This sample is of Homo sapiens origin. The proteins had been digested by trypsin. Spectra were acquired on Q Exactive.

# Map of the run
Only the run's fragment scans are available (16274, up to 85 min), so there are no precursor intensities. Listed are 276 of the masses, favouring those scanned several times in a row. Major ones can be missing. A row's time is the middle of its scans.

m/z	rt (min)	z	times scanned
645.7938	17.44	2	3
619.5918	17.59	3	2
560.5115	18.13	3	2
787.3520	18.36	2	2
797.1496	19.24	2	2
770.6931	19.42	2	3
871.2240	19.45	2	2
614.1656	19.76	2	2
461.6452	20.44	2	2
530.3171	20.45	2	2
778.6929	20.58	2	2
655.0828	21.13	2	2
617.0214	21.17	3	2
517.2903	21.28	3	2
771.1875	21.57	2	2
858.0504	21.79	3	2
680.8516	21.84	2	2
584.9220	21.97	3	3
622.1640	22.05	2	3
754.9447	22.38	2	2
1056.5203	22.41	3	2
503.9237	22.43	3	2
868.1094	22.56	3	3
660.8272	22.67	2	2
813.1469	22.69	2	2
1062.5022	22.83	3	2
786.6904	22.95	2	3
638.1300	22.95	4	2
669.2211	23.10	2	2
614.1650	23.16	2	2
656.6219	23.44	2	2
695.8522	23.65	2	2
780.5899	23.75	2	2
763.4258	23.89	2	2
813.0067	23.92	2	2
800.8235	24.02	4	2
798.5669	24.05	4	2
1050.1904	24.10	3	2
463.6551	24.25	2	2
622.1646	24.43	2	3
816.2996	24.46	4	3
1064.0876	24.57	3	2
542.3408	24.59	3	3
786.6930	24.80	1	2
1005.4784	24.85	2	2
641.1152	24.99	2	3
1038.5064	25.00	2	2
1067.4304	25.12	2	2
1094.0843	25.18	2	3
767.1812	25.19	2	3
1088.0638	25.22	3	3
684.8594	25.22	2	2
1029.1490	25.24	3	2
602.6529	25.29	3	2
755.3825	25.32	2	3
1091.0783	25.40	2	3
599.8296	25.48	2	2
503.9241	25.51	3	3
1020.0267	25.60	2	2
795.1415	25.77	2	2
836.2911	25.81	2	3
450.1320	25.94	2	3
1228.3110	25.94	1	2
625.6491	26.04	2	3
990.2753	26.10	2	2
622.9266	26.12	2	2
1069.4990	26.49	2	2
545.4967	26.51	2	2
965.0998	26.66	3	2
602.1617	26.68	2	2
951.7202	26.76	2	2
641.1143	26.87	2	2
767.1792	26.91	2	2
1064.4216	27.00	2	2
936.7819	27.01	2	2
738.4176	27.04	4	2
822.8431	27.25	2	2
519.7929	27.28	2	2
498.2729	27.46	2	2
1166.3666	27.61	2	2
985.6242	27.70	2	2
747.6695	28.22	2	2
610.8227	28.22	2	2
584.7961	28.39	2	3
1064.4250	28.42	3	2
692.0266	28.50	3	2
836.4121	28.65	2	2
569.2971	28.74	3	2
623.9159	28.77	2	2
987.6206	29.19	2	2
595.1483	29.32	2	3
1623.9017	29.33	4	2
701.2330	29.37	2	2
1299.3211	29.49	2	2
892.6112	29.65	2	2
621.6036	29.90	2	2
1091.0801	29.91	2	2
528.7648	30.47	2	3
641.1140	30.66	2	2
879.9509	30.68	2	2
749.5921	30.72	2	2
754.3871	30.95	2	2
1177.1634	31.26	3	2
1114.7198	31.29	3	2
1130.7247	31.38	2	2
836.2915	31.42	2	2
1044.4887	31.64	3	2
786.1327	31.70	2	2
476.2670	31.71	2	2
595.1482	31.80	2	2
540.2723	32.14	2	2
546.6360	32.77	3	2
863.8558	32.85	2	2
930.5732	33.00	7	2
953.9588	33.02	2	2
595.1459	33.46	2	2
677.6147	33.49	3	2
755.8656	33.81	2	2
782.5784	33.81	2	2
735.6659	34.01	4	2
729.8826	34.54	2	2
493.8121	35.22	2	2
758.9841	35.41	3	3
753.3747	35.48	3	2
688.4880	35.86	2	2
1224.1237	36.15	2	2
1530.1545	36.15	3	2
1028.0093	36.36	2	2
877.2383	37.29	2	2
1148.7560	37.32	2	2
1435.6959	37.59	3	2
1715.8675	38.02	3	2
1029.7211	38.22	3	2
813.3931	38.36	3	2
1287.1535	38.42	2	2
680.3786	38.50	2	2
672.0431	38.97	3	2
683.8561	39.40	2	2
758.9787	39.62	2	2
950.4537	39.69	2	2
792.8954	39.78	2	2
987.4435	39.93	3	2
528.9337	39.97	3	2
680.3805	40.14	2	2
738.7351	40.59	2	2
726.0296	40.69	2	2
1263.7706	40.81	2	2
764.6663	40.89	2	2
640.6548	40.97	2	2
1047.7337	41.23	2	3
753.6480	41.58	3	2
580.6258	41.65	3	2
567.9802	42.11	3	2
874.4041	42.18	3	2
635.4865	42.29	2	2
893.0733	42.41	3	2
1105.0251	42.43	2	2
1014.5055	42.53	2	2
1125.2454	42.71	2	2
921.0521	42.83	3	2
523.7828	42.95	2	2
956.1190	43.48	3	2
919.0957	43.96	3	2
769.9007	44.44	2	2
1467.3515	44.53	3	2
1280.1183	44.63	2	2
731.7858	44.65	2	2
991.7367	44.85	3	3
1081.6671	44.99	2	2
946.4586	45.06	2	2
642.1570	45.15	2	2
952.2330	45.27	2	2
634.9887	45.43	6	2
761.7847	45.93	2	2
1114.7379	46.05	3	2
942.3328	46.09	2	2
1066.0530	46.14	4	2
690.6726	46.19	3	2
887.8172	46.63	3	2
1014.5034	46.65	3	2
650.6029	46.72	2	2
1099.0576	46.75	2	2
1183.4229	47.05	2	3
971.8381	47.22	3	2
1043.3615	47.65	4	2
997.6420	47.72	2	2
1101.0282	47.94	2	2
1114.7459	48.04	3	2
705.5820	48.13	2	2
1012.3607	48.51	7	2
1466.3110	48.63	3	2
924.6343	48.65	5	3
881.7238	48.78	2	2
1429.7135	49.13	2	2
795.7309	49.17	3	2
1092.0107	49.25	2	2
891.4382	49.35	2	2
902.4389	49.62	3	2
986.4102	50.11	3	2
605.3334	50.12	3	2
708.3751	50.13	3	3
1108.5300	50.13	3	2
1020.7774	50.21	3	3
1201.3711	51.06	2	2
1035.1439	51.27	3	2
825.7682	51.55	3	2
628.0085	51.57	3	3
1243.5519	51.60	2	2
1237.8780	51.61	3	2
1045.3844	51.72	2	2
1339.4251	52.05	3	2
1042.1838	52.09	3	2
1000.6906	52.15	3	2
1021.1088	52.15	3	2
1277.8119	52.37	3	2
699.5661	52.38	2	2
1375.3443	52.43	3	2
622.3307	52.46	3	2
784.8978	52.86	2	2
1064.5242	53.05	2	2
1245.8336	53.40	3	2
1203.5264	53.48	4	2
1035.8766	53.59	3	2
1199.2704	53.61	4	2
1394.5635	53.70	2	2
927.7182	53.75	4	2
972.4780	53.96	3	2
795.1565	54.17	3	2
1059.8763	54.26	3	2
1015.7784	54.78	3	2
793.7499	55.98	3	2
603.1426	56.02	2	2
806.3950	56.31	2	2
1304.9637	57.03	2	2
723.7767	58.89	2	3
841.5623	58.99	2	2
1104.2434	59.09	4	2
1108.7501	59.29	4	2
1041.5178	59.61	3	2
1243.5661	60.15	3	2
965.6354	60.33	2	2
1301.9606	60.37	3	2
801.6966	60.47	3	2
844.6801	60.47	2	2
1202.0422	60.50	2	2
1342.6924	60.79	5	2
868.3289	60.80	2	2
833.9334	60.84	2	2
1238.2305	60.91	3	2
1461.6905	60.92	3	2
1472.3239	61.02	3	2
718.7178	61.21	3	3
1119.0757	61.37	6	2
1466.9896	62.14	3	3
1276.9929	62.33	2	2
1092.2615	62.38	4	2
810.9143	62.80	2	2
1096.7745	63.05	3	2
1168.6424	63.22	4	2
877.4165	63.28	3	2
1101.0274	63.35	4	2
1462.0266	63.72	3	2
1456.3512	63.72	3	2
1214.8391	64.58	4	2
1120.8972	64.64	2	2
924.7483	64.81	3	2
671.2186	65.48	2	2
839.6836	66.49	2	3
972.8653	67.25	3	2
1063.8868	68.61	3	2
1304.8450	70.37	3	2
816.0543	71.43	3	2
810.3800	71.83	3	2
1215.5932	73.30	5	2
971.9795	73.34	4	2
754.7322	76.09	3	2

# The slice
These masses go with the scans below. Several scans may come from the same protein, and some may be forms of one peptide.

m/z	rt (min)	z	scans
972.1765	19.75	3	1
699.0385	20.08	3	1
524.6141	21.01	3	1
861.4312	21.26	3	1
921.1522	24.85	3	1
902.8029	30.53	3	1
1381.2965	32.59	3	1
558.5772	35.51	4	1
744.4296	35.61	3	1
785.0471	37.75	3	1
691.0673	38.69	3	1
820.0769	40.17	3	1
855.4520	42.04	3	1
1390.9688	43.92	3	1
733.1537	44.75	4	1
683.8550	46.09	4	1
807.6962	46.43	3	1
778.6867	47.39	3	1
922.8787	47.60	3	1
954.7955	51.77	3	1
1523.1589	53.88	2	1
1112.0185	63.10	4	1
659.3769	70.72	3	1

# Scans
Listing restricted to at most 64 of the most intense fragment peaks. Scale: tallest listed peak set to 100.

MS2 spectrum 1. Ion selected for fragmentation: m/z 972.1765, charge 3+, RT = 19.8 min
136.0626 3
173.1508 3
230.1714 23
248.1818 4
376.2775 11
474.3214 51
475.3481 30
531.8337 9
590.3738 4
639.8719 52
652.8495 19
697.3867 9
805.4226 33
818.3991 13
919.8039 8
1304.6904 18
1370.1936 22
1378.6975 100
Rank 1: (+229.16)-SGK(+229.16)NSQEDSEDSEDK(+229.16)DVK(+229.16) isolated at M+1
How sure: probable
Fragment ions: y1 (376.2775), y2 (475.3481), y3 (590.3738), y4 2+ (474.3214), y5 2+ (531.8337), y7 2+ (639.8719), y8 2+ (697.3867), y10 2+ (805.4226), b8 (1304.6904), b8 2+ (652.8495), b11 2+ (818.3991), intact tag (230.1714)

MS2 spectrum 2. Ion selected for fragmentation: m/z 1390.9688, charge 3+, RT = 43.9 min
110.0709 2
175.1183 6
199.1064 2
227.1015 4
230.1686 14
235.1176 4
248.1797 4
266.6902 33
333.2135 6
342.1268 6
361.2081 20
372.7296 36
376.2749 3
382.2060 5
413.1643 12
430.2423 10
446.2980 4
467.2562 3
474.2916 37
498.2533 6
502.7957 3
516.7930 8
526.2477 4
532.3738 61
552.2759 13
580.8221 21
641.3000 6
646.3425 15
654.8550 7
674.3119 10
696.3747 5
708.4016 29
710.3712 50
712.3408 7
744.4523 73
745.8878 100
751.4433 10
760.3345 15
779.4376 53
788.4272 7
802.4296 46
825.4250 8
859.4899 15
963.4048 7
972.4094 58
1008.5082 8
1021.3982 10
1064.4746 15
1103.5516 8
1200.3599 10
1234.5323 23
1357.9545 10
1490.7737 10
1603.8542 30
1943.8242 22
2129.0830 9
Rank 1: (+229.16)-MLPHAPGVQMQAIPEDAIPEES(+79.97)GDEDEDDPDK(+229.16)R isolated at M+1
How sure: secure
Fragment ions: y1 (175.1183), y2 (532.3738), y2 2+ (266.6902), y4 (744.4523), y4 2+ (372.7296), y5 2+ (430.2423), y7 (1103.5516), y7 2+ (552.2759), y9 2+ (674.3119), y11 2+ (760.3345), y15 2+ (1021.3982), b1 (361.2081), b2 (474.2916), b4 (708.4016), b5 (779.4376), b7 2+ (467.2562), b8 2+ (516.7930), b9 2+ (580.8221), b10 2+ (646.3425), b11 2+ (710.3712), b12 (1490.7737), b12 2+ (745.8878), b13 (1603.8542), b13 2+ (802.4296), b17 2+ (1008.5082), b18 (2129.0830), y15-H3PO4 (1943.8242), y15-H3PO4 2+ (972.4094), y17-H3PO4 2+ (1064.4746), a1 (333.2135), a2 (446.2980), a5 (751.4433), int. PE-CO (199.1064), int. PE (227.1015), int. PH (235.1176), int. PED (342.1268), int. PGVQ (382.2060), int. PEDA (413.1643), int. PEDAI (526.2477), int. PGVQMQ (641.3000), imm H (110.0709), intact tag (230.1686)

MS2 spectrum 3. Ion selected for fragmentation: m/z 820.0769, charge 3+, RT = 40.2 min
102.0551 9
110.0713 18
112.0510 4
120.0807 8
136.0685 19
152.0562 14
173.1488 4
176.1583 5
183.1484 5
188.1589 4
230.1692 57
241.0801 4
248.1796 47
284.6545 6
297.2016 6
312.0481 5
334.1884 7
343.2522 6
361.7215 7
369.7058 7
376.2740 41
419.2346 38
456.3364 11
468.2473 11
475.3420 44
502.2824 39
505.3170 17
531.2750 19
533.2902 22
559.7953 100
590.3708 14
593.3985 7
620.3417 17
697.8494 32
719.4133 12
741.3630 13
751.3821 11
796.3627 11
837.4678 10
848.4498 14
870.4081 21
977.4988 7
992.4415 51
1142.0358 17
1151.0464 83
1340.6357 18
Rank 1: (+229.16)-WDK(+229.16)DDFESEEEDVK(+229.16)
How sure: secure
Fragment ions: y1 (376.2740), y2 (475.3420), y3 (590.3708), y4 (719.4133), y5 (848.4498), y6 (977.4988), y9 (1340.6357), b2 (531.2750), b4 2+ (502.2824), b5 2+ (559.7953), b7 2+ (697.8494), b8 2+ (741.3630), b10 2+ (870.4081), b12 2+ (992.4415), imm E (102.0551), imm F (120.0807), intact tag (230.1692)

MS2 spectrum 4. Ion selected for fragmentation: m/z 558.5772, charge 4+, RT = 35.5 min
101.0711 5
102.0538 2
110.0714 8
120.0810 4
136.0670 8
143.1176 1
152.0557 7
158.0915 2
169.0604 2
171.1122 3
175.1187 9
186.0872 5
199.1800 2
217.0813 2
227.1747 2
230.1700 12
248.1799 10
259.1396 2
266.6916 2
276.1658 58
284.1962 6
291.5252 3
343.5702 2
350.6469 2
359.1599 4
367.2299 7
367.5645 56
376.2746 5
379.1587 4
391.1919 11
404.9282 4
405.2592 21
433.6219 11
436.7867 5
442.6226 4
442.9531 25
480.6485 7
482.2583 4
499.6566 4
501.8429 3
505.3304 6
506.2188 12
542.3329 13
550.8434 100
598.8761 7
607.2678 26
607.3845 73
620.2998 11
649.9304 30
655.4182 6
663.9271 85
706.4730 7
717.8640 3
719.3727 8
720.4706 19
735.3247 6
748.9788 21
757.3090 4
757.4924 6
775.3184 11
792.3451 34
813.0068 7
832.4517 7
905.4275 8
Rank 1: (+229.16)-RK(+229.16)EIDLLLGQTDDTR
How sure: secure
Fragment ions: y1 (175.1187), y2 (276.1658), y3 (391.1919), y4 (506.2188), y5 (607.2678), y6 (735.3247), y7 (792.3451), y8 (905.4275), b3 2+ (436.7867), b3 3+ (291.5252), b5 2+ (550.8434), b5 3+ (367.5645), b6 2+ (607.3845), b6 3+ (405.2592), b7 2+ (663.9271), b7 3+ (442.9531), b8 2+ (720.4706), b8 3+ (480.6485), b9 2+ (748.9788), b9 3+ (499.6566), b10 2+ (813.0068), y1-NH3 (158.0915), y2-NH3 (259.1396), y6-H2O 2+ (359.1599), y7-NH3 (775.3184), b6-NH3 2+ (598.8761), b7-NH3 2+ (655.4182), int. LG-CO (143.1176), int. LG (171.1122), int. GQ (186.0872), int. LL-CO (199.1800), int. TD (217.0813), int. LL (227.1747), int. LLG (284.1962), imm Q (101.0711), imm E (102.0538), intact tag (230.1700)

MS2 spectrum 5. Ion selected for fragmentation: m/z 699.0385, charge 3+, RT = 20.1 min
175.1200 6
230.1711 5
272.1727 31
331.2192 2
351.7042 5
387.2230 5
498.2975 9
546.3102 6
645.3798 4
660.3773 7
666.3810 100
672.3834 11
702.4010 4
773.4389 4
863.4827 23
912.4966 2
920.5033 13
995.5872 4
Rank 1: (+229.16)-TSQVGAASAPAK(+229.16)ES(+79.97)PR
How sure: secure
Fragment ions: y1 (175.1200), y2 (272.1727), b1 (331.2192), b3 (546.3102), b4 (645.3798), b5 (702.4010), b6 (773.4389), y7-H3PO4 (995.5872), y7-H3PO4 2+ (498.2975), b14-H3PO4 2+ (863.4827), prec-H3PO4 3+ (666.3810), intact tag (230.1711)

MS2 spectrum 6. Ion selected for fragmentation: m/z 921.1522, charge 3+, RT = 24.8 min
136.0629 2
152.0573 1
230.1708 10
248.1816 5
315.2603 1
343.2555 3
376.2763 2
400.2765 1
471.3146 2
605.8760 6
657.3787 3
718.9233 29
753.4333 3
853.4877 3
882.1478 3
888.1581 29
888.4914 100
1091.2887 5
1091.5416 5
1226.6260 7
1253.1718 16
Rank 1: (+229.16)-LGAGEGGEASVS(+79.97)PEK(+229.16)TSTTSK(+229.16) isolated at M+1
How sure: probable
Fragment ions: y1 (376.2763), y6 (853.4877), y7 2+ (605.8760), y9 2+ (718.9233), b1 (343.2555), b2 (400.2765), b3 (471.3146), b5 (657.3787), y10-H3PO4 2+ (753.4333), b12-H3PO4 (1226.6260), a1 (315.2603), prec-H3PO4 3+ (888.1581), intact tag (230.1708), prec-H3PO4 3+ M+1 (888.4914)

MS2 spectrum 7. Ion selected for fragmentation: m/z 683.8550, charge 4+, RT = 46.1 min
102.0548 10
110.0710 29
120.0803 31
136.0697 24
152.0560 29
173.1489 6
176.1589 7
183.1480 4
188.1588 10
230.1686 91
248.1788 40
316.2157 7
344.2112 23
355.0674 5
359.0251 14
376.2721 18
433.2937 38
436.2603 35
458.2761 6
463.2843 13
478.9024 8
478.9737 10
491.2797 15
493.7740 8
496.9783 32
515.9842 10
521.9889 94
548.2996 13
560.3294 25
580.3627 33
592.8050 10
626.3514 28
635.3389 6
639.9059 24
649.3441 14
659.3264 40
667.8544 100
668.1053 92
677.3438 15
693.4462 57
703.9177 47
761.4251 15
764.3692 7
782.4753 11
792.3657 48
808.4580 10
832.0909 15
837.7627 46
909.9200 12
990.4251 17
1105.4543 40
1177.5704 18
Rank 1: (+229.16)-NFGEDM(+15.99)DDERLK(+229.16)DLFGK(+229.16)
How sure: secure
Fragment ions: y1 (376.2721), y2 (433.2937), y3 (580.3627), y4 (693.4462), y7 2+ (639.9059), y8 3+ (478.9737), y9 2+ (782.4753), y9 3+ (521.9889), y10 3+ (560.3294), b1 (344.2112), b2 (491.2797), b3 (548.2996), b4 (677.3438), b5 (792.3657), b4-H2O (659.3264), b7-CH4SO (990.4251), b8-CH4SO (1105.4543), a1 (316.2157), a2 (463.2843), a4 (649.3441), a5 (764.3692), prec-CH4SO 4+ (667.8544), imm E (102.0548), imm F (120.0803), intact tag (230.1686), prec-CH4SO 4+ M+1 (668.1053)

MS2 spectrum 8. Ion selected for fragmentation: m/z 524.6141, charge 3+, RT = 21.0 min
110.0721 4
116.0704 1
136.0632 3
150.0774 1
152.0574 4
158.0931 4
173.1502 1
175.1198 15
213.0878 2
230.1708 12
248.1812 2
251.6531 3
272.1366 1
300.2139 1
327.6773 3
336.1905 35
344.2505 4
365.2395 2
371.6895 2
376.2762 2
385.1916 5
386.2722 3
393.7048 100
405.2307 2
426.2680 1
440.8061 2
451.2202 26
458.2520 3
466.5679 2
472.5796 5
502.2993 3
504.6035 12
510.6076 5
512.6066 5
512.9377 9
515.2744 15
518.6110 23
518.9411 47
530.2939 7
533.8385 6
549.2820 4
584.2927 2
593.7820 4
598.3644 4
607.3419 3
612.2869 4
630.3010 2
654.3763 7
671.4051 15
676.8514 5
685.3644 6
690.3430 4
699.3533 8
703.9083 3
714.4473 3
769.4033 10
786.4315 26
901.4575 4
Rank 1: (+229.16)-RGLDDDRGPWR
How sure: secure
Fragment ions: y1 (175.1198), y3 (458.2520), y4 (515.2744), y5 2+ (336.1905), y6 2+ (393.7048), y7 2+ (451.2202), y10 2+ (593.7820), b1 (386.2722), b4 (671.4051), b5 (786.4315), b6 (901.4575), b10 2+ (699.3533), y1-NH3 (158.0931), y5-NH3 2+ (327.6773), y6-NH3 2+ (385.1916), b2-NH3 (426.2680), b4-NH3 (654.3763), b5-NH3 (769.4033), b8-NH3 2+ (549.2820), prec-H2O 3+ (518.6110), prec-NH3 3+ (518.9411), int. DR (272.1366), intact tag (230.1708)

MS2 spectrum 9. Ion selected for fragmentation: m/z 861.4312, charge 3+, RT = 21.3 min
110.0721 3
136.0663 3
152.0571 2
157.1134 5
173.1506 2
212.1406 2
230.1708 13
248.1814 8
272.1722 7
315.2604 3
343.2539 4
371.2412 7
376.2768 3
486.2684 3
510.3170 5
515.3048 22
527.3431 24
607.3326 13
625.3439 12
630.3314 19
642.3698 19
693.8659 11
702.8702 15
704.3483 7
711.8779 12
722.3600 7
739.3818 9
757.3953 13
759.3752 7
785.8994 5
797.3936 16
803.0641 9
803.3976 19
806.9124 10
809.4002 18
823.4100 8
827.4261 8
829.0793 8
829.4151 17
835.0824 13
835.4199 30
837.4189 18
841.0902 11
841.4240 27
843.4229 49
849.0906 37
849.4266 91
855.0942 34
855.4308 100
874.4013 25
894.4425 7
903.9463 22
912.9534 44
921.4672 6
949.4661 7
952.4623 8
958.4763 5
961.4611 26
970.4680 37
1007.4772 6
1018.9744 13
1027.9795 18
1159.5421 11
Rank 1: (+229.16)-LGDDEDREPSLRPDDDRVPR isolated at M+1
How sure: secure
Fragment ions: y2 (272.1722), y3 (371.2412), y4 (527.3431), y5 (642.3698), y6 (757.3953), y12 2+ (711.8779), b1 (343.2539), b3 (515.3048), b4 (630.3314), b5 (759.3752), b6 (874.4013), b8 (1159.5421), b12 2+ (806.9124), b13 2+ (855.4308), b14 2+ (912.9534), b15 2+ (970.4680), b16 2+ (1027.9795), y4-NH3 (510.3170), y5-NH3 (625.3439), y6-H2O (739.3818), y12-H2O 2+ (702.8702), b14-H2O 2+ (903.9463), b15-H2O 2+ (961.4611), b16-H2O 2+ (1018.9744), a1 (315.2604), prec-H2O 3+ (855.0942), intact tag (230.1708)

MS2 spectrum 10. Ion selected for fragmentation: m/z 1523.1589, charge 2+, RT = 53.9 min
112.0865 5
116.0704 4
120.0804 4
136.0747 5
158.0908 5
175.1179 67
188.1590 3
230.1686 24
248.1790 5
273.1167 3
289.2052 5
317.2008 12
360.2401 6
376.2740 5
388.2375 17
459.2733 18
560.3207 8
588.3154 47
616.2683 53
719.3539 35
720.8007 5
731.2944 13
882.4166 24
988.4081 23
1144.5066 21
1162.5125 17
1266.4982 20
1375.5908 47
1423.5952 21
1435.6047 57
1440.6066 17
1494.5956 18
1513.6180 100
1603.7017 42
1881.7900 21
Rank 1: (+229.16)-SAAEMYGSSFDLDYDFQRDYYDR isolated at M+2
How sure: secure
Fragment ions: y1 (175.1179), y4 (616.2683), y5 (731.2944), y8 (1162.5125), y10 (1440.6066), b1 (317.2008), b2 (388.2375), b3 (459.2733), b4 (588.3154), b5 (719.3539), b6 (882.4166), b11 (1375.5908), b13 (1603.7017), b15 (1881.7900), y1-NH3 (158.0908), y2-NH3 (273.1167), y8-H2O (1144.5066), a1 (289.2052), a2 (360.2401), a4 (560.3207), imm R-NH3 (112.0865), imm F (120.0804), imm Y (136.0747), intact tag (230.1686)

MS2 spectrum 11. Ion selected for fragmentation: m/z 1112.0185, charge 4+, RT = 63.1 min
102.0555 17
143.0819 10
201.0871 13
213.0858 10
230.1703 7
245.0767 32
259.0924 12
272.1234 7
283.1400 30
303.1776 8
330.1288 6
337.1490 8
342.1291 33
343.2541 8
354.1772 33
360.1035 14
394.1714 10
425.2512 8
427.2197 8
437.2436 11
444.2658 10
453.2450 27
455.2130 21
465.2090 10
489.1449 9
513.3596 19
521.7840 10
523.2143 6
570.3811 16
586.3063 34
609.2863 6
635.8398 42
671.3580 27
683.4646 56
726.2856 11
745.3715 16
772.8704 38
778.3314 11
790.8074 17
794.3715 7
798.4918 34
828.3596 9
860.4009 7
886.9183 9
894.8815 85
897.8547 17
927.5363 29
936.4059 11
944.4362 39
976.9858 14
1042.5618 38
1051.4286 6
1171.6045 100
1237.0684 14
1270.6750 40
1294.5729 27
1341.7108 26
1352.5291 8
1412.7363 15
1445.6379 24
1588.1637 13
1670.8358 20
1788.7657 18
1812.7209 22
Rank 1: (+229.16)-LGLGIDEDEVAAEEPNAAVPDEIPPLEGDEDAS(+79.97)RMEEVD
How sure: probable
Fragment ions: y29 2+ (1588.1637), b1 (343.2541), b3 (513.3596), b4 (570.3811), b5 (683.4646), b6 (798.4918), b7 (927.5363), b8 (1042.5618), b9 (1171.6045), b10 (1270.6750), b11 (1341.7108), b12 (1412.7363), b14 (1670.8358), int. AAE (272.1234), int. PNA (283.1400), int. AEE (330.1288), int. PDE (342.1291), int. PNAA (354.1772), int. DED (360.1035), int. PNAAV (453.2450), int. PDEI (455.2130), int. DEDE (489.1449), int. PPLEGD (609.2863), imm E (102.0555), intact tag (230.1703)

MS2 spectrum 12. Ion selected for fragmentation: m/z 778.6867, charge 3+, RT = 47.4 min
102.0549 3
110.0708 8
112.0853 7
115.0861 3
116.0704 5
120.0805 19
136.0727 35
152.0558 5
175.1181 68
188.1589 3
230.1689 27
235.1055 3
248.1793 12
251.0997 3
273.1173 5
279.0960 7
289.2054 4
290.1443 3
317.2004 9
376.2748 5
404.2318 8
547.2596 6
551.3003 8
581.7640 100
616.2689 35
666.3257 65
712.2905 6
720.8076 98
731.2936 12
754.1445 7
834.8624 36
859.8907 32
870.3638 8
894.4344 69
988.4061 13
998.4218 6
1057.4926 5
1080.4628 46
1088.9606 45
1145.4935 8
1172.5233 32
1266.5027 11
Rank 1: (+229.16)-SSFDLDYDFQRDYYDR
How sure: secure
Fragment ions: y1 (175.1181), y2 (290.1443), y4 (616.2689), y5 (731.2936), y8 2+ (581.7640), y10 2+ (720.8076), y12 2+ (834.8624), b1 (317.2004), b2 (404.2318), b3 (551.3003), b4 (666.3257), b6 (894.4344), b7 (1057.4926), b8 (1172.5233), b12 2+ (859.8907), b15 2+ (1080.4628), y2-NH3 (273.1173), y6-NH3 (870.3638), y7-NH3 (998.4218), y8-NH3 (1145.4935), y10-NH3 2+ (712.2905), a1 (289.2054), int. SF (235.1055), int. DY-CO (251.0997), int. DY (279.0960), int. DFQR (547.2596), imm R-NH3 (112.0853), imm F (120.0805), imm Y (136.0727), intact tag (230.1689)

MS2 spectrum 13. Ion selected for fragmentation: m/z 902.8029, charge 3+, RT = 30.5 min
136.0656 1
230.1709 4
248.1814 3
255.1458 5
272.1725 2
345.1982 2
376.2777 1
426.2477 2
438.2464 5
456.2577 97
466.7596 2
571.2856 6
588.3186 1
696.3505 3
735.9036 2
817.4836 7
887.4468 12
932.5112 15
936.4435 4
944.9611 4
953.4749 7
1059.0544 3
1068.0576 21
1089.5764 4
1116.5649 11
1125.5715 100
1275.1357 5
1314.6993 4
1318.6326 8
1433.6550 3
Rank 1: (+229.16)-DK(+229.16)DDLGPDRFSTLTDDPSPR isolated at M+1
How sure: probable
Fragment ions: y2 (272.1725), y4 (456.2577), y5 (571.2856), y12 2+ (696.3505), y16 2+ (887.4468), y17 2+ (944.9611), b1 (345.1982), b3 (817.4836), b4 (932.5112), b4 2+ (466.7596), b8 (1314.6993), b9 2+ (735.9036), b15 2+ (1068.0576), b16 2+ (1125.5715), y2-NH3 (255.1458), y4-H2O (438.2464), y17-NH3 2+ (936.4435), b15-H2O 2+ (1059.0544), b16-H2O 2+ (1116.5649), int. K(+229.16)DD (588.3186), intact tag (230.1709)

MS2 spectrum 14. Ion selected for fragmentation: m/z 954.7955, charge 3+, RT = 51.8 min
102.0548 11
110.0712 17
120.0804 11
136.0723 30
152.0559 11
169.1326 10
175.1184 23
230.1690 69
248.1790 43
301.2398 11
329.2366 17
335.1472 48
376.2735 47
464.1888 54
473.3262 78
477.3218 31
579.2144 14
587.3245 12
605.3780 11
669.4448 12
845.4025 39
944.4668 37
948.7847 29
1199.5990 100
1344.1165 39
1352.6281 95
Rank 1: (+229.16)-VEEEEVLNQVEQLRVEEDEC(+57.02)R isolated at M+2
How sure: outside chance
Other contenders: (+229.16)-VEEEEVLN(+0.98)QVEQLRVEEDEC(+57.02)R isolated at M+1, outside chance; (+229.16)-VEEEEVLNQVEQ(+0.98)LRVEEDEC(+57.02)R isolated at M+1, outside chance; (+229.16)-VEEEEVLNQ(+0.98)VEQLRVEEDEC(+57.02)R isolated at M+1, outside chance
Fragment ions under the best match: y1 (175.1184), y2 (335.1472), y3 (464.1888), y4 (579.2144), b1 (329.2366), b3 (587.3245), b5 (845.4025), b6 (944.4668), a1 (301.2398), imm E (102.0548), intact tag (230.1690)

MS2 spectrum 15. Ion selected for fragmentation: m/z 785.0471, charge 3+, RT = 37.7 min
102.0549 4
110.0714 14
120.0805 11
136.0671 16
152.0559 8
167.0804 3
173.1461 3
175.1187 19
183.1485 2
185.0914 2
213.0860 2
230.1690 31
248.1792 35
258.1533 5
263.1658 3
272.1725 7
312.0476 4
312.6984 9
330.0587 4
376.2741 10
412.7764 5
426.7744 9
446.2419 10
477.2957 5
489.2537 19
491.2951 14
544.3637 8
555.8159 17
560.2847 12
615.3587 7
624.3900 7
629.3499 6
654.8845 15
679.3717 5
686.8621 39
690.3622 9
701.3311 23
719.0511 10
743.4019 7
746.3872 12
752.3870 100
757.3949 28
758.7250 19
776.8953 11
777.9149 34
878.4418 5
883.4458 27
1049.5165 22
Rank 1: (+229.16)-K(+229.16)QHEEFDLS(+79.97)PDQWR
How sure: secure
Fragment ions: y1 (175.1187), y3 (489.2537), y5 (701.3311), b3 2+ (426.7744), b4 2+ (491.2951), b5 2+ (555.8159), b6 2+ (629.3499), b7 2+ (686.8621), b8 2+ (743.4019), b9-H3PO4 2+ (777.9149), prec-H3PO4 3+ (752.3870), int. PD-CO (185.0914), int. PD (213.0860), imm E (102.0549), imm H (110.0714), imm F (120.0805), intact tag (230.1690)

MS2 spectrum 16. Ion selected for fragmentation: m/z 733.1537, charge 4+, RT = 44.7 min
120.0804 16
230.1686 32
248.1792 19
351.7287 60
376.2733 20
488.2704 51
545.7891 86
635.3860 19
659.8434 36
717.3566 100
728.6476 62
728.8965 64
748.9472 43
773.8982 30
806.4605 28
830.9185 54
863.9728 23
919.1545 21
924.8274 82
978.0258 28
Rank 1: (+229.16)-K(+229.16)DASDDLDDLNFFNQK(+229.16)K(+229.16)
How sure: secure
Fragment ions: y1 (376.2733), y6 2+ (635.3860), y8 2+ (748.9472), y9 2+ (806.4605), y10 2+ (863.9728), y12 2+ (978.0258), b2 2+ (351.7287), b5 2+ (488.2704), b6 2+ (545.7891), b8 2+ (659.8434), b9 2+ (717.3566), b10 2+ (773.8982), b11 2+ (830.9185), prec-H2O 4+ (728.6476), prec-NH3 4+ (728.8965), imm F (120.0804), intact tag (230.1686)

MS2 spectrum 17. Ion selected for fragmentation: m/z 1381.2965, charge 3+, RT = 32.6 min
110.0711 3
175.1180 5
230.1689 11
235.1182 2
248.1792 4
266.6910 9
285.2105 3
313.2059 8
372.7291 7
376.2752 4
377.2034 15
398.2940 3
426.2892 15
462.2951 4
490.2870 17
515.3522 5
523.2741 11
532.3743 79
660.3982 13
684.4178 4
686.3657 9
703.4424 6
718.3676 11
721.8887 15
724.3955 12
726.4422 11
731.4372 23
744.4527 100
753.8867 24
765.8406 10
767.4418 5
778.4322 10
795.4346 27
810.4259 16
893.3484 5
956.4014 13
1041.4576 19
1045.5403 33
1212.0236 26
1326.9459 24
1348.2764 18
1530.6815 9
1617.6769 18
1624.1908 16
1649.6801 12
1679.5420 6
Rank 1: (+229.16)-M(+15.99)LPHAPGVQMQAIPEDAVHEDS(+79.97)GDEDGEDPDK(+229.16)R isolated at M+2
How sure: probable
Fragment ions: y1 (175.1180), y2 (532.3743), y2 2+ (266.6910), y4 (744.4527), y4 2+ (372.7291), y7 (1045.5403), y7 2+ (523.2741), b1 (377.2034), b2 (490.2870), b4 (724.3955), b5 (795.4346), b11 2+ (718.3676), b12 2+ (753.8867), b13 2+ (810.4259), y2-NH3 (515.3522), y4-H2O (726.4422), y12-H3PO4 (1530.6815), y12-H3PO4 2+ (765.8406), y15-H3PO4 2+ (956.4014), y17-H3PO4 2+ (1041.4576), y20-H3PO4 2+ (1212.0236), b2-CH4SO (426.2892), b4-CH4SO (660.3982), b5-CH4SO (731.4372), a2 (462.2951), a5 (767.4418), int. PH (235.1182), imm H (110.0711), intact tag (230.1689)

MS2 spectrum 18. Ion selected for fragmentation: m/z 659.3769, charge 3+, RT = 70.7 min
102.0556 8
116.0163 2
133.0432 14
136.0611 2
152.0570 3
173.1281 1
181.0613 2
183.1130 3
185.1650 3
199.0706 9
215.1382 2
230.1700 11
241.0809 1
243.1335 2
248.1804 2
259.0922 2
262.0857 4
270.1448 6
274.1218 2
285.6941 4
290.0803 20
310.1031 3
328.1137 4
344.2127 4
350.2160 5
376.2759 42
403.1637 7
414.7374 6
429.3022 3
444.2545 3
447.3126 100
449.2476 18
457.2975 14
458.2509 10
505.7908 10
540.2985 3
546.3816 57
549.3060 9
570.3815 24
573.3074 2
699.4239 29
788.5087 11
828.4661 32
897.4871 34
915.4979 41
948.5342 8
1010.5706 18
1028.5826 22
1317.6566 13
Rank 1: (+229.16)-NILEESLC(+57.02)ELVAK(+229.16)
How sure: secure
Fragment ions: y1 (376.2759), y2 (447.3126), y3 (546.3816), y5 (788.5087), y6 (948.5342), b1 (344.2127), b2 (457.2975), b3 (570.3815), b4 (699.4239), b5 (828.4661), b6 (915.4979), b7 (1028.5826), b9 (1317.6566), b6-H2O (897.4871), b7-H2O (1010.5706), a2 (429.3022), int. LE-CO (215.1382), int. EE-H2O (241.0809), int. LE (243.1335), int. EE (259.0922), int. C(+57.02)E-CO (262.0857), int. LC(+57.02) (274.1218), int. C(+57.02)E (290.0803), int. LC(+57.02)E (403.1637), imm E (102.0556), imm C(cam) (133.0432), intact tag (230.1700)

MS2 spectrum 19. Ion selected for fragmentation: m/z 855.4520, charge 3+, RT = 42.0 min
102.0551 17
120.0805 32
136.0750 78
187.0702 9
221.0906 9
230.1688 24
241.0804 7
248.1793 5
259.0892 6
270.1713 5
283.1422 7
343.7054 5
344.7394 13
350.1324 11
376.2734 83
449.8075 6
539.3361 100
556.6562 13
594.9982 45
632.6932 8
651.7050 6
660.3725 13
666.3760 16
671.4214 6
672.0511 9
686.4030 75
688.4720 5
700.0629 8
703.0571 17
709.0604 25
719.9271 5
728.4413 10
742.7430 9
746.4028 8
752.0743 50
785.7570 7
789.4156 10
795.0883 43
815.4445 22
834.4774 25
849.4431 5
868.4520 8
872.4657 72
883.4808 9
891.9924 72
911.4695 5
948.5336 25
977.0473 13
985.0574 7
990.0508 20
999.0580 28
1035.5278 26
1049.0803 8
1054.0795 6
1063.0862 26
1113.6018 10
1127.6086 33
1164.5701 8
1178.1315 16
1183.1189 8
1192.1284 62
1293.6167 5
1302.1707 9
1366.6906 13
Rank 1: (+229.16)-TK(+229.16)PIWTRNPDDITQEEY
How sure: secure
Fragment ions: b2 (688.4720), b2 2+ (344.7394), b4 2+ (449.8075), b7 2+ (671.4214), b8 2+ (728.4413), b10 2+ (834.4774), b11 2+ (891.9924), b12 2+ (948.5336), b13 2+ (999.0580), b14 2+ (1063.0862), b15 2+ (1127.6086), b16 2+ (1192.1284), b8-NH3 2+ (719.9271), b11-NH3 2+ (883.4808), b13-H2O 2+ (990.0508), b14-H2O 2+ (1054.0795), b16-H2O 2+ (1183.1189), prec-H2O 3+ (849.4431), imm E (102.0551), imm Y (136.0750), intact tag (230.1688)

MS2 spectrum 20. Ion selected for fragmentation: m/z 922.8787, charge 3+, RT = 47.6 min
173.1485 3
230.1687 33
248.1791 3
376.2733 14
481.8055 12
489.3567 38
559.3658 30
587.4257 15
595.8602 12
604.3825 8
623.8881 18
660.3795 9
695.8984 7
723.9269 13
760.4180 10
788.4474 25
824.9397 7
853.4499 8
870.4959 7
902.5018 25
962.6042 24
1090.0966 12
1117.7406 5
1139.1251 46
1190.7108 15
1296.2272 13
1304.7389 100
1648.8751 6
Rank 1: (+229.16)-K(+229.16)IFDIDEAEEGVK(+229.16)DLK(+229.16) isolated at M+1
How sure: secure
Fragment ions: y1 (376.2733), y2 (489.3567), y3 (604.3825), y6 2+ (559.3658), y7 2+ (623.8881), y9 2+ (723.9269), y10 2+ (788.4474), y12 2+ (902.5018), y15 2+ (1090.0966), b1 (587.4257), b4 (962.6042), b4 2+ (481.8055), b6 (1190.7108), b6 2+ (595.8602), b7 2+ (660.3795), b8 2+ (695.8984), b9 2+ (760.4180), b10 (1648.8751), b10 2+ (824.9397), b11 2+ (853.4499), b14 2+ (1139.1251), intact tag (230.1687)

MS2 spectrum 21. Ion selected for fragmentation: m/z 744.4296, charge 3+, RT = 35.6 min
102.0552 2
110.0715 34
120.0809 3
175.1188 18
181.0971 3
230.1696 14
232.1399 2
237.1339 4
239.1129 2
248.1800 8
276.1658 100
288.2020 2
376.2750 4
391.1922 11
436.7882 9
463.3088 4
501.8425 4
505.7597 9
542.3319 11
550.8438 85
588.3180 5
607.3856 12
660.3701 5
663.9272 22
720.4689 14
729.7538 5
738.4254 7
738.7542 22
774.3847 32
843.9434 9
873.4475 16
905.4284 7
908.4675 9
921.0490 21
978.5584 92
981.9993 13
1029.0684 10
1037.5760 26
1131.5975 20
The same neutral mass as scan 4, in a different charge state and at about the same time. Shared peaks include that scan's b5 2+, b6 2+, b7 2+, b8 2+, y1, y2, y3 and y8.
Rank 1: (+229.16)-RK(+229.16)EIDLLLGQTDDTR
How sure: secure
Fragment ions: y1 (175.1188), y2 (276.1658), y3 (391.1922), y8 (905.4284), y10 (1131.5975), b3 2+ (436.7882), b5 2+ (550.8438), b6 2+ (607.3856), b7 2+ (663.9272), b8 2+ (720.4689), b12 2+ (921.0490), b13 2+ (978.5584), b5-NH3 2+ (542.3319), prec-H2O 3+ (738.4254), prec-NH3 3+ (738.7542), imm E (102.0552), intact tag (230.1696)

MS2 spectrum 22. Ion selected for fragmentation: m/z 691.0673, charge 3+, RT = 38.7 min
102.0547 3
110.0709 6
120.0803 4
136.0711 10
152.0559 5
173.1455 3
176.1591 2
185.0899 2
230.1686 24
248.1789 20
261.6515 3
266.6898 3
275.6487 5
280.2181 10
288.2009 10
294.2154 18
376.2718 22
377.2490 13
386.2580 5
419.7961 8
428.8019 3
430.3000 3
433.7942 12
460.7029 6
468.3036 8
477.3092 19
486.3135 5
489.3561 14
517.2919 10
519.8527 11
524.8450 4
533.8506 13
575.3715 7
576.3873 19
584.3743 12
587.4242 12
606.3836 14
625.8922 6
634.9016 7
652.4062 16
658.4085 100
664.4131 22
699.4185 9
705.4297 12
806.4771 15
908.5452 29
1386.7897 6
Rank 1: (+229.16)-K(+229.16)PS(+79.97)ISITTESLK(+229.16)
How sure: favoured
Other contenders: (+229.16)-K(+229.16)PSIS(+79.97)ITTESLK(+229.16), outside chance
Fragment ions under the best match: y1 (376.2718), y2 (489.3561), y3 (576.3873), y4 (705.4297), y5 (806.4771), b1 (587.4242), b1 2+ (294.2154), y11-H3PO4 (1386.7897), b3-H3PO4 2+ (377.2490), b4-H3PO4 2+ (433.7942), b5-H3PO4 2+ (477.3092), b5-H2O 2+ (517.2919), b6-H3PO4 2+ (533.8506), b7-H3PO4 2+ (584.3743), b8-H3PO4 2+ (634.9016), b9-H3PO4 2+ (699.4185), prec-H3PO4 3+ (658.4085), imm E (102.0547), intact tag (230.1686)

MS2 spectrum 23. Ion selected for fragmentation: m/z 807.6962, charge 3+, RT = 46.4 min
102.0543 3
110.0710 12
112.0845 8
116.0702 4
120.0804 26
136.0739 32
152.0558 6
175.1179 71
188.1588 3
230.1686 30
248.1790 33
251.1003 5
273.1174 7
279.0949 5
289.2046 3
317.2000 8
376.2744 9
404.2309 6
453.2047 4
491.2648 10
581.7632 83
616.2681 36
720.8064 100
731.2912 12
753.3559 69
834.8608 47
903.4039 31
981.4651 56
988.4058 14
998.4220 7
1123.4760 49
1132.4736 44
Compared with scan 12, this peptide measures about 87.03 Da heavier. Recurring here: scan 12's b1, b2, y1, y4, y5, y8 2+, y10 2+ and y12 2+. Shifted by that mass, divided by the ion's charge: that scan's b4 to 753.3559 (b5 here), b6 to 981.4651 (b7 here), b12 2+ to 903.4039 (b13 2+ here).
Rank 1: (+229.16)-SSSFDLDYDFQRDYYDR
How sure: secure
Fragment ions: y1 (175.1179), y3 (453.2047), y4 (616.2681), y5 (731.2912), y8 2+ (581.7632), y10 2+ (720.8064), y12 2+ (834.8608), b1 (317.2000), b2 (404.2309), b3 (491.2648), b5 (753.3559), b7 (981.4651), b13 2+ (903.4039), y2-NH3 (273.1174), y7-NH3 (998.4220), a1 (289.2046), int. DY-CO (251.1003), int. DY (279.0949), imm R-NH3 (112.0845), imm F (120.0804), imm Y (136.0739), intact tag (230.1686)

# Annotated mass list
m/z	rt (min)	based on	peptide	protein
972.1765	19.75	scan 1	(+229.16)-SGK(+229.16)NSQEDSEDSEDK(+229.16)DVK(+229.16) isolated at M+1	NUCKS1
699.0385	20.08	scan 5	(+229.16)-TSQVGAASAPAK(+229.16)ES(+79.97)PR	TCOF1
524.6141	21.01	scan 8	(+229.16)-RGLDDDRGPWR	EIF3A
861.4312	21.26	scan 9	(+229.16)-LGDDEDREPSLRPDDDRVPR isolated at M+1	EIF3A
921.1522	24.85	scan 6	(+229.16)-LGAGEGGEASVS(+79.97)PEK(+229.16)TSTTSK(+229.16) isolated at M+1	TCOF1
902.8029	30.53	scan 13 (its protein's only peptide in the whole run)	(+229.16)-DK(+229.16)DDLGPDRFSTLTDDPSPR isolated at M+1	GAPVD1 (rests on one peptide)
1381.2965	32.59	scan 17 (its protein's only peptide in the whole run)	(+229.16)-M(+15.99)LPHAPGVQMQAIPEDAVHEDS(+79.97)GDEDGEDPDK(+229.16)R isolated at M+2	HDAC2 (rests on one peptide)
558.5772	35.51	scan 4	(+229.16)-RK(+229.16)EIDLLLGQTDDTR	SNRNP200
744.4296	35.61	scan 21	(+229.16)-RK(+229.16)EIDLLLGQTDDTR	SNRNP200
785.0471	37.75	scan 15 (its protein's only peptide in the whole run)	(+229.16)-K(+229.16)QHEEFDLS(+79.97)PDQWR	SMG6 (rests on one peptide)
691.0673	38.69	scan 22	(+229.16)-K(+229.16)PS(+79.97)ISITTESLK(+229.16) (site uncertain)	ACIN1
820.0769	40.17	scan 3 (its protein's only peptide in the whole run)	(+229.16)-WDK(+229.16)DDFESEEEDVK(+229.16)	RBBP6 (rests on one peptide)
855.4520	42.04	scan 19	(+229.16)-TK(+229.16)PIWTRNPDDITQEEY	HSP90AB1
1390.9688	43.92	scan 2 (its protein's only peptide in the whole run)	(+229.16)-MLPHAPGVQMQAIPEDAIPEES(+79.97)GDEDEDDPDK(+229.16)R isolated at M+1	HDAC1 (rests on one peptide)
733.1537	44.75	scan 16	(+229.16)-K(+229.16)DASDDLDDLNFFNQK(+229.16)K(+229.16)	EIF2S2
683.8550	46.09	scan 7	(+229.16)-NFGEDM(+15.99)DDERLK(+229.16)DLFGK(+229.16)	PABPC1 (or a close relative)
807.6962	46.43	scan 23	(+229.16)-SSSFDLDYDFQRDYYDR	HNRNPC
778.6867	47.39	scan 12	(+229.16)-SSFDLDYDFQRDYYDR	HNRNPC
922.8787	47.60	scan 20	(+229.16)-K(+229.16)IFDIDEAEEGVK(+229.16)DLK(+229.16) isolated at M+1	EIF2S2
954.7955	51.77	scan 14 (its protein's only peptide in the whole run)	(+229.16)-VEEEEVLNQVEQLRVEEDEC(+57.02)R isolated at M+2 (uncertain)	SMG6 (rests on one peptide)
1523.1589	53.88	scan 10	(+229.16)-SAAEMYGSSFDLDYDFQRDYYDR isolated at M+2	a variant or close relative of HNRNPC
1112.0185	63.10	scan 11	(+229.16)-LGLGIDEDEVAAEEPNAAVPDEIPPLEGDEDAS(+79.97)RMEEVD	HSP90AB1
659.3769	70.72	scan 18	(+229.16)-NILEESLC(+57.02)ELVAK(+229.16)	PRKDC

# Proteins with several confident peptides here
- Scans 5 and 6: 2 peptides of Treacle protein (TCOF1, Q13428). These scans cover residues 368-383 and 1367-1387 of its 1488 residues.
- Scans 8 and 9: 2 peptides of Eukaryotic translation initiation factor 3 subunit A (EIF3A, Q14152). These scans cover residues 940-959 and 1111-1121 of its 1382 residues.
- Scans 10, 12 and 23: 3 peptides of Heterogeneous nuclear ribonucleoproteins C1/C2 (HNRNPC, P07910) or of its close relatives.
- Scans 11 and 19: 2 peptides of Heat shock protein HSP 90-beta (HSP90AB1, P08238). These scans cover residues 285-301 and 686-724 of its 724 residues.
- Scans 14 and 15: 2 peptides of Telomerase-binding protein EST1A (SMG6, Q86US8). These scans cover residues 163-183 and 823-836 of its 1419 residues.
- Scans 16 and 20: 2 peptides of Eukaryotic translation initiation factor 2 subunit 2 (EIF2S2, P20042). These scans cover residues 64-80 and 87-102 of its 333 residues.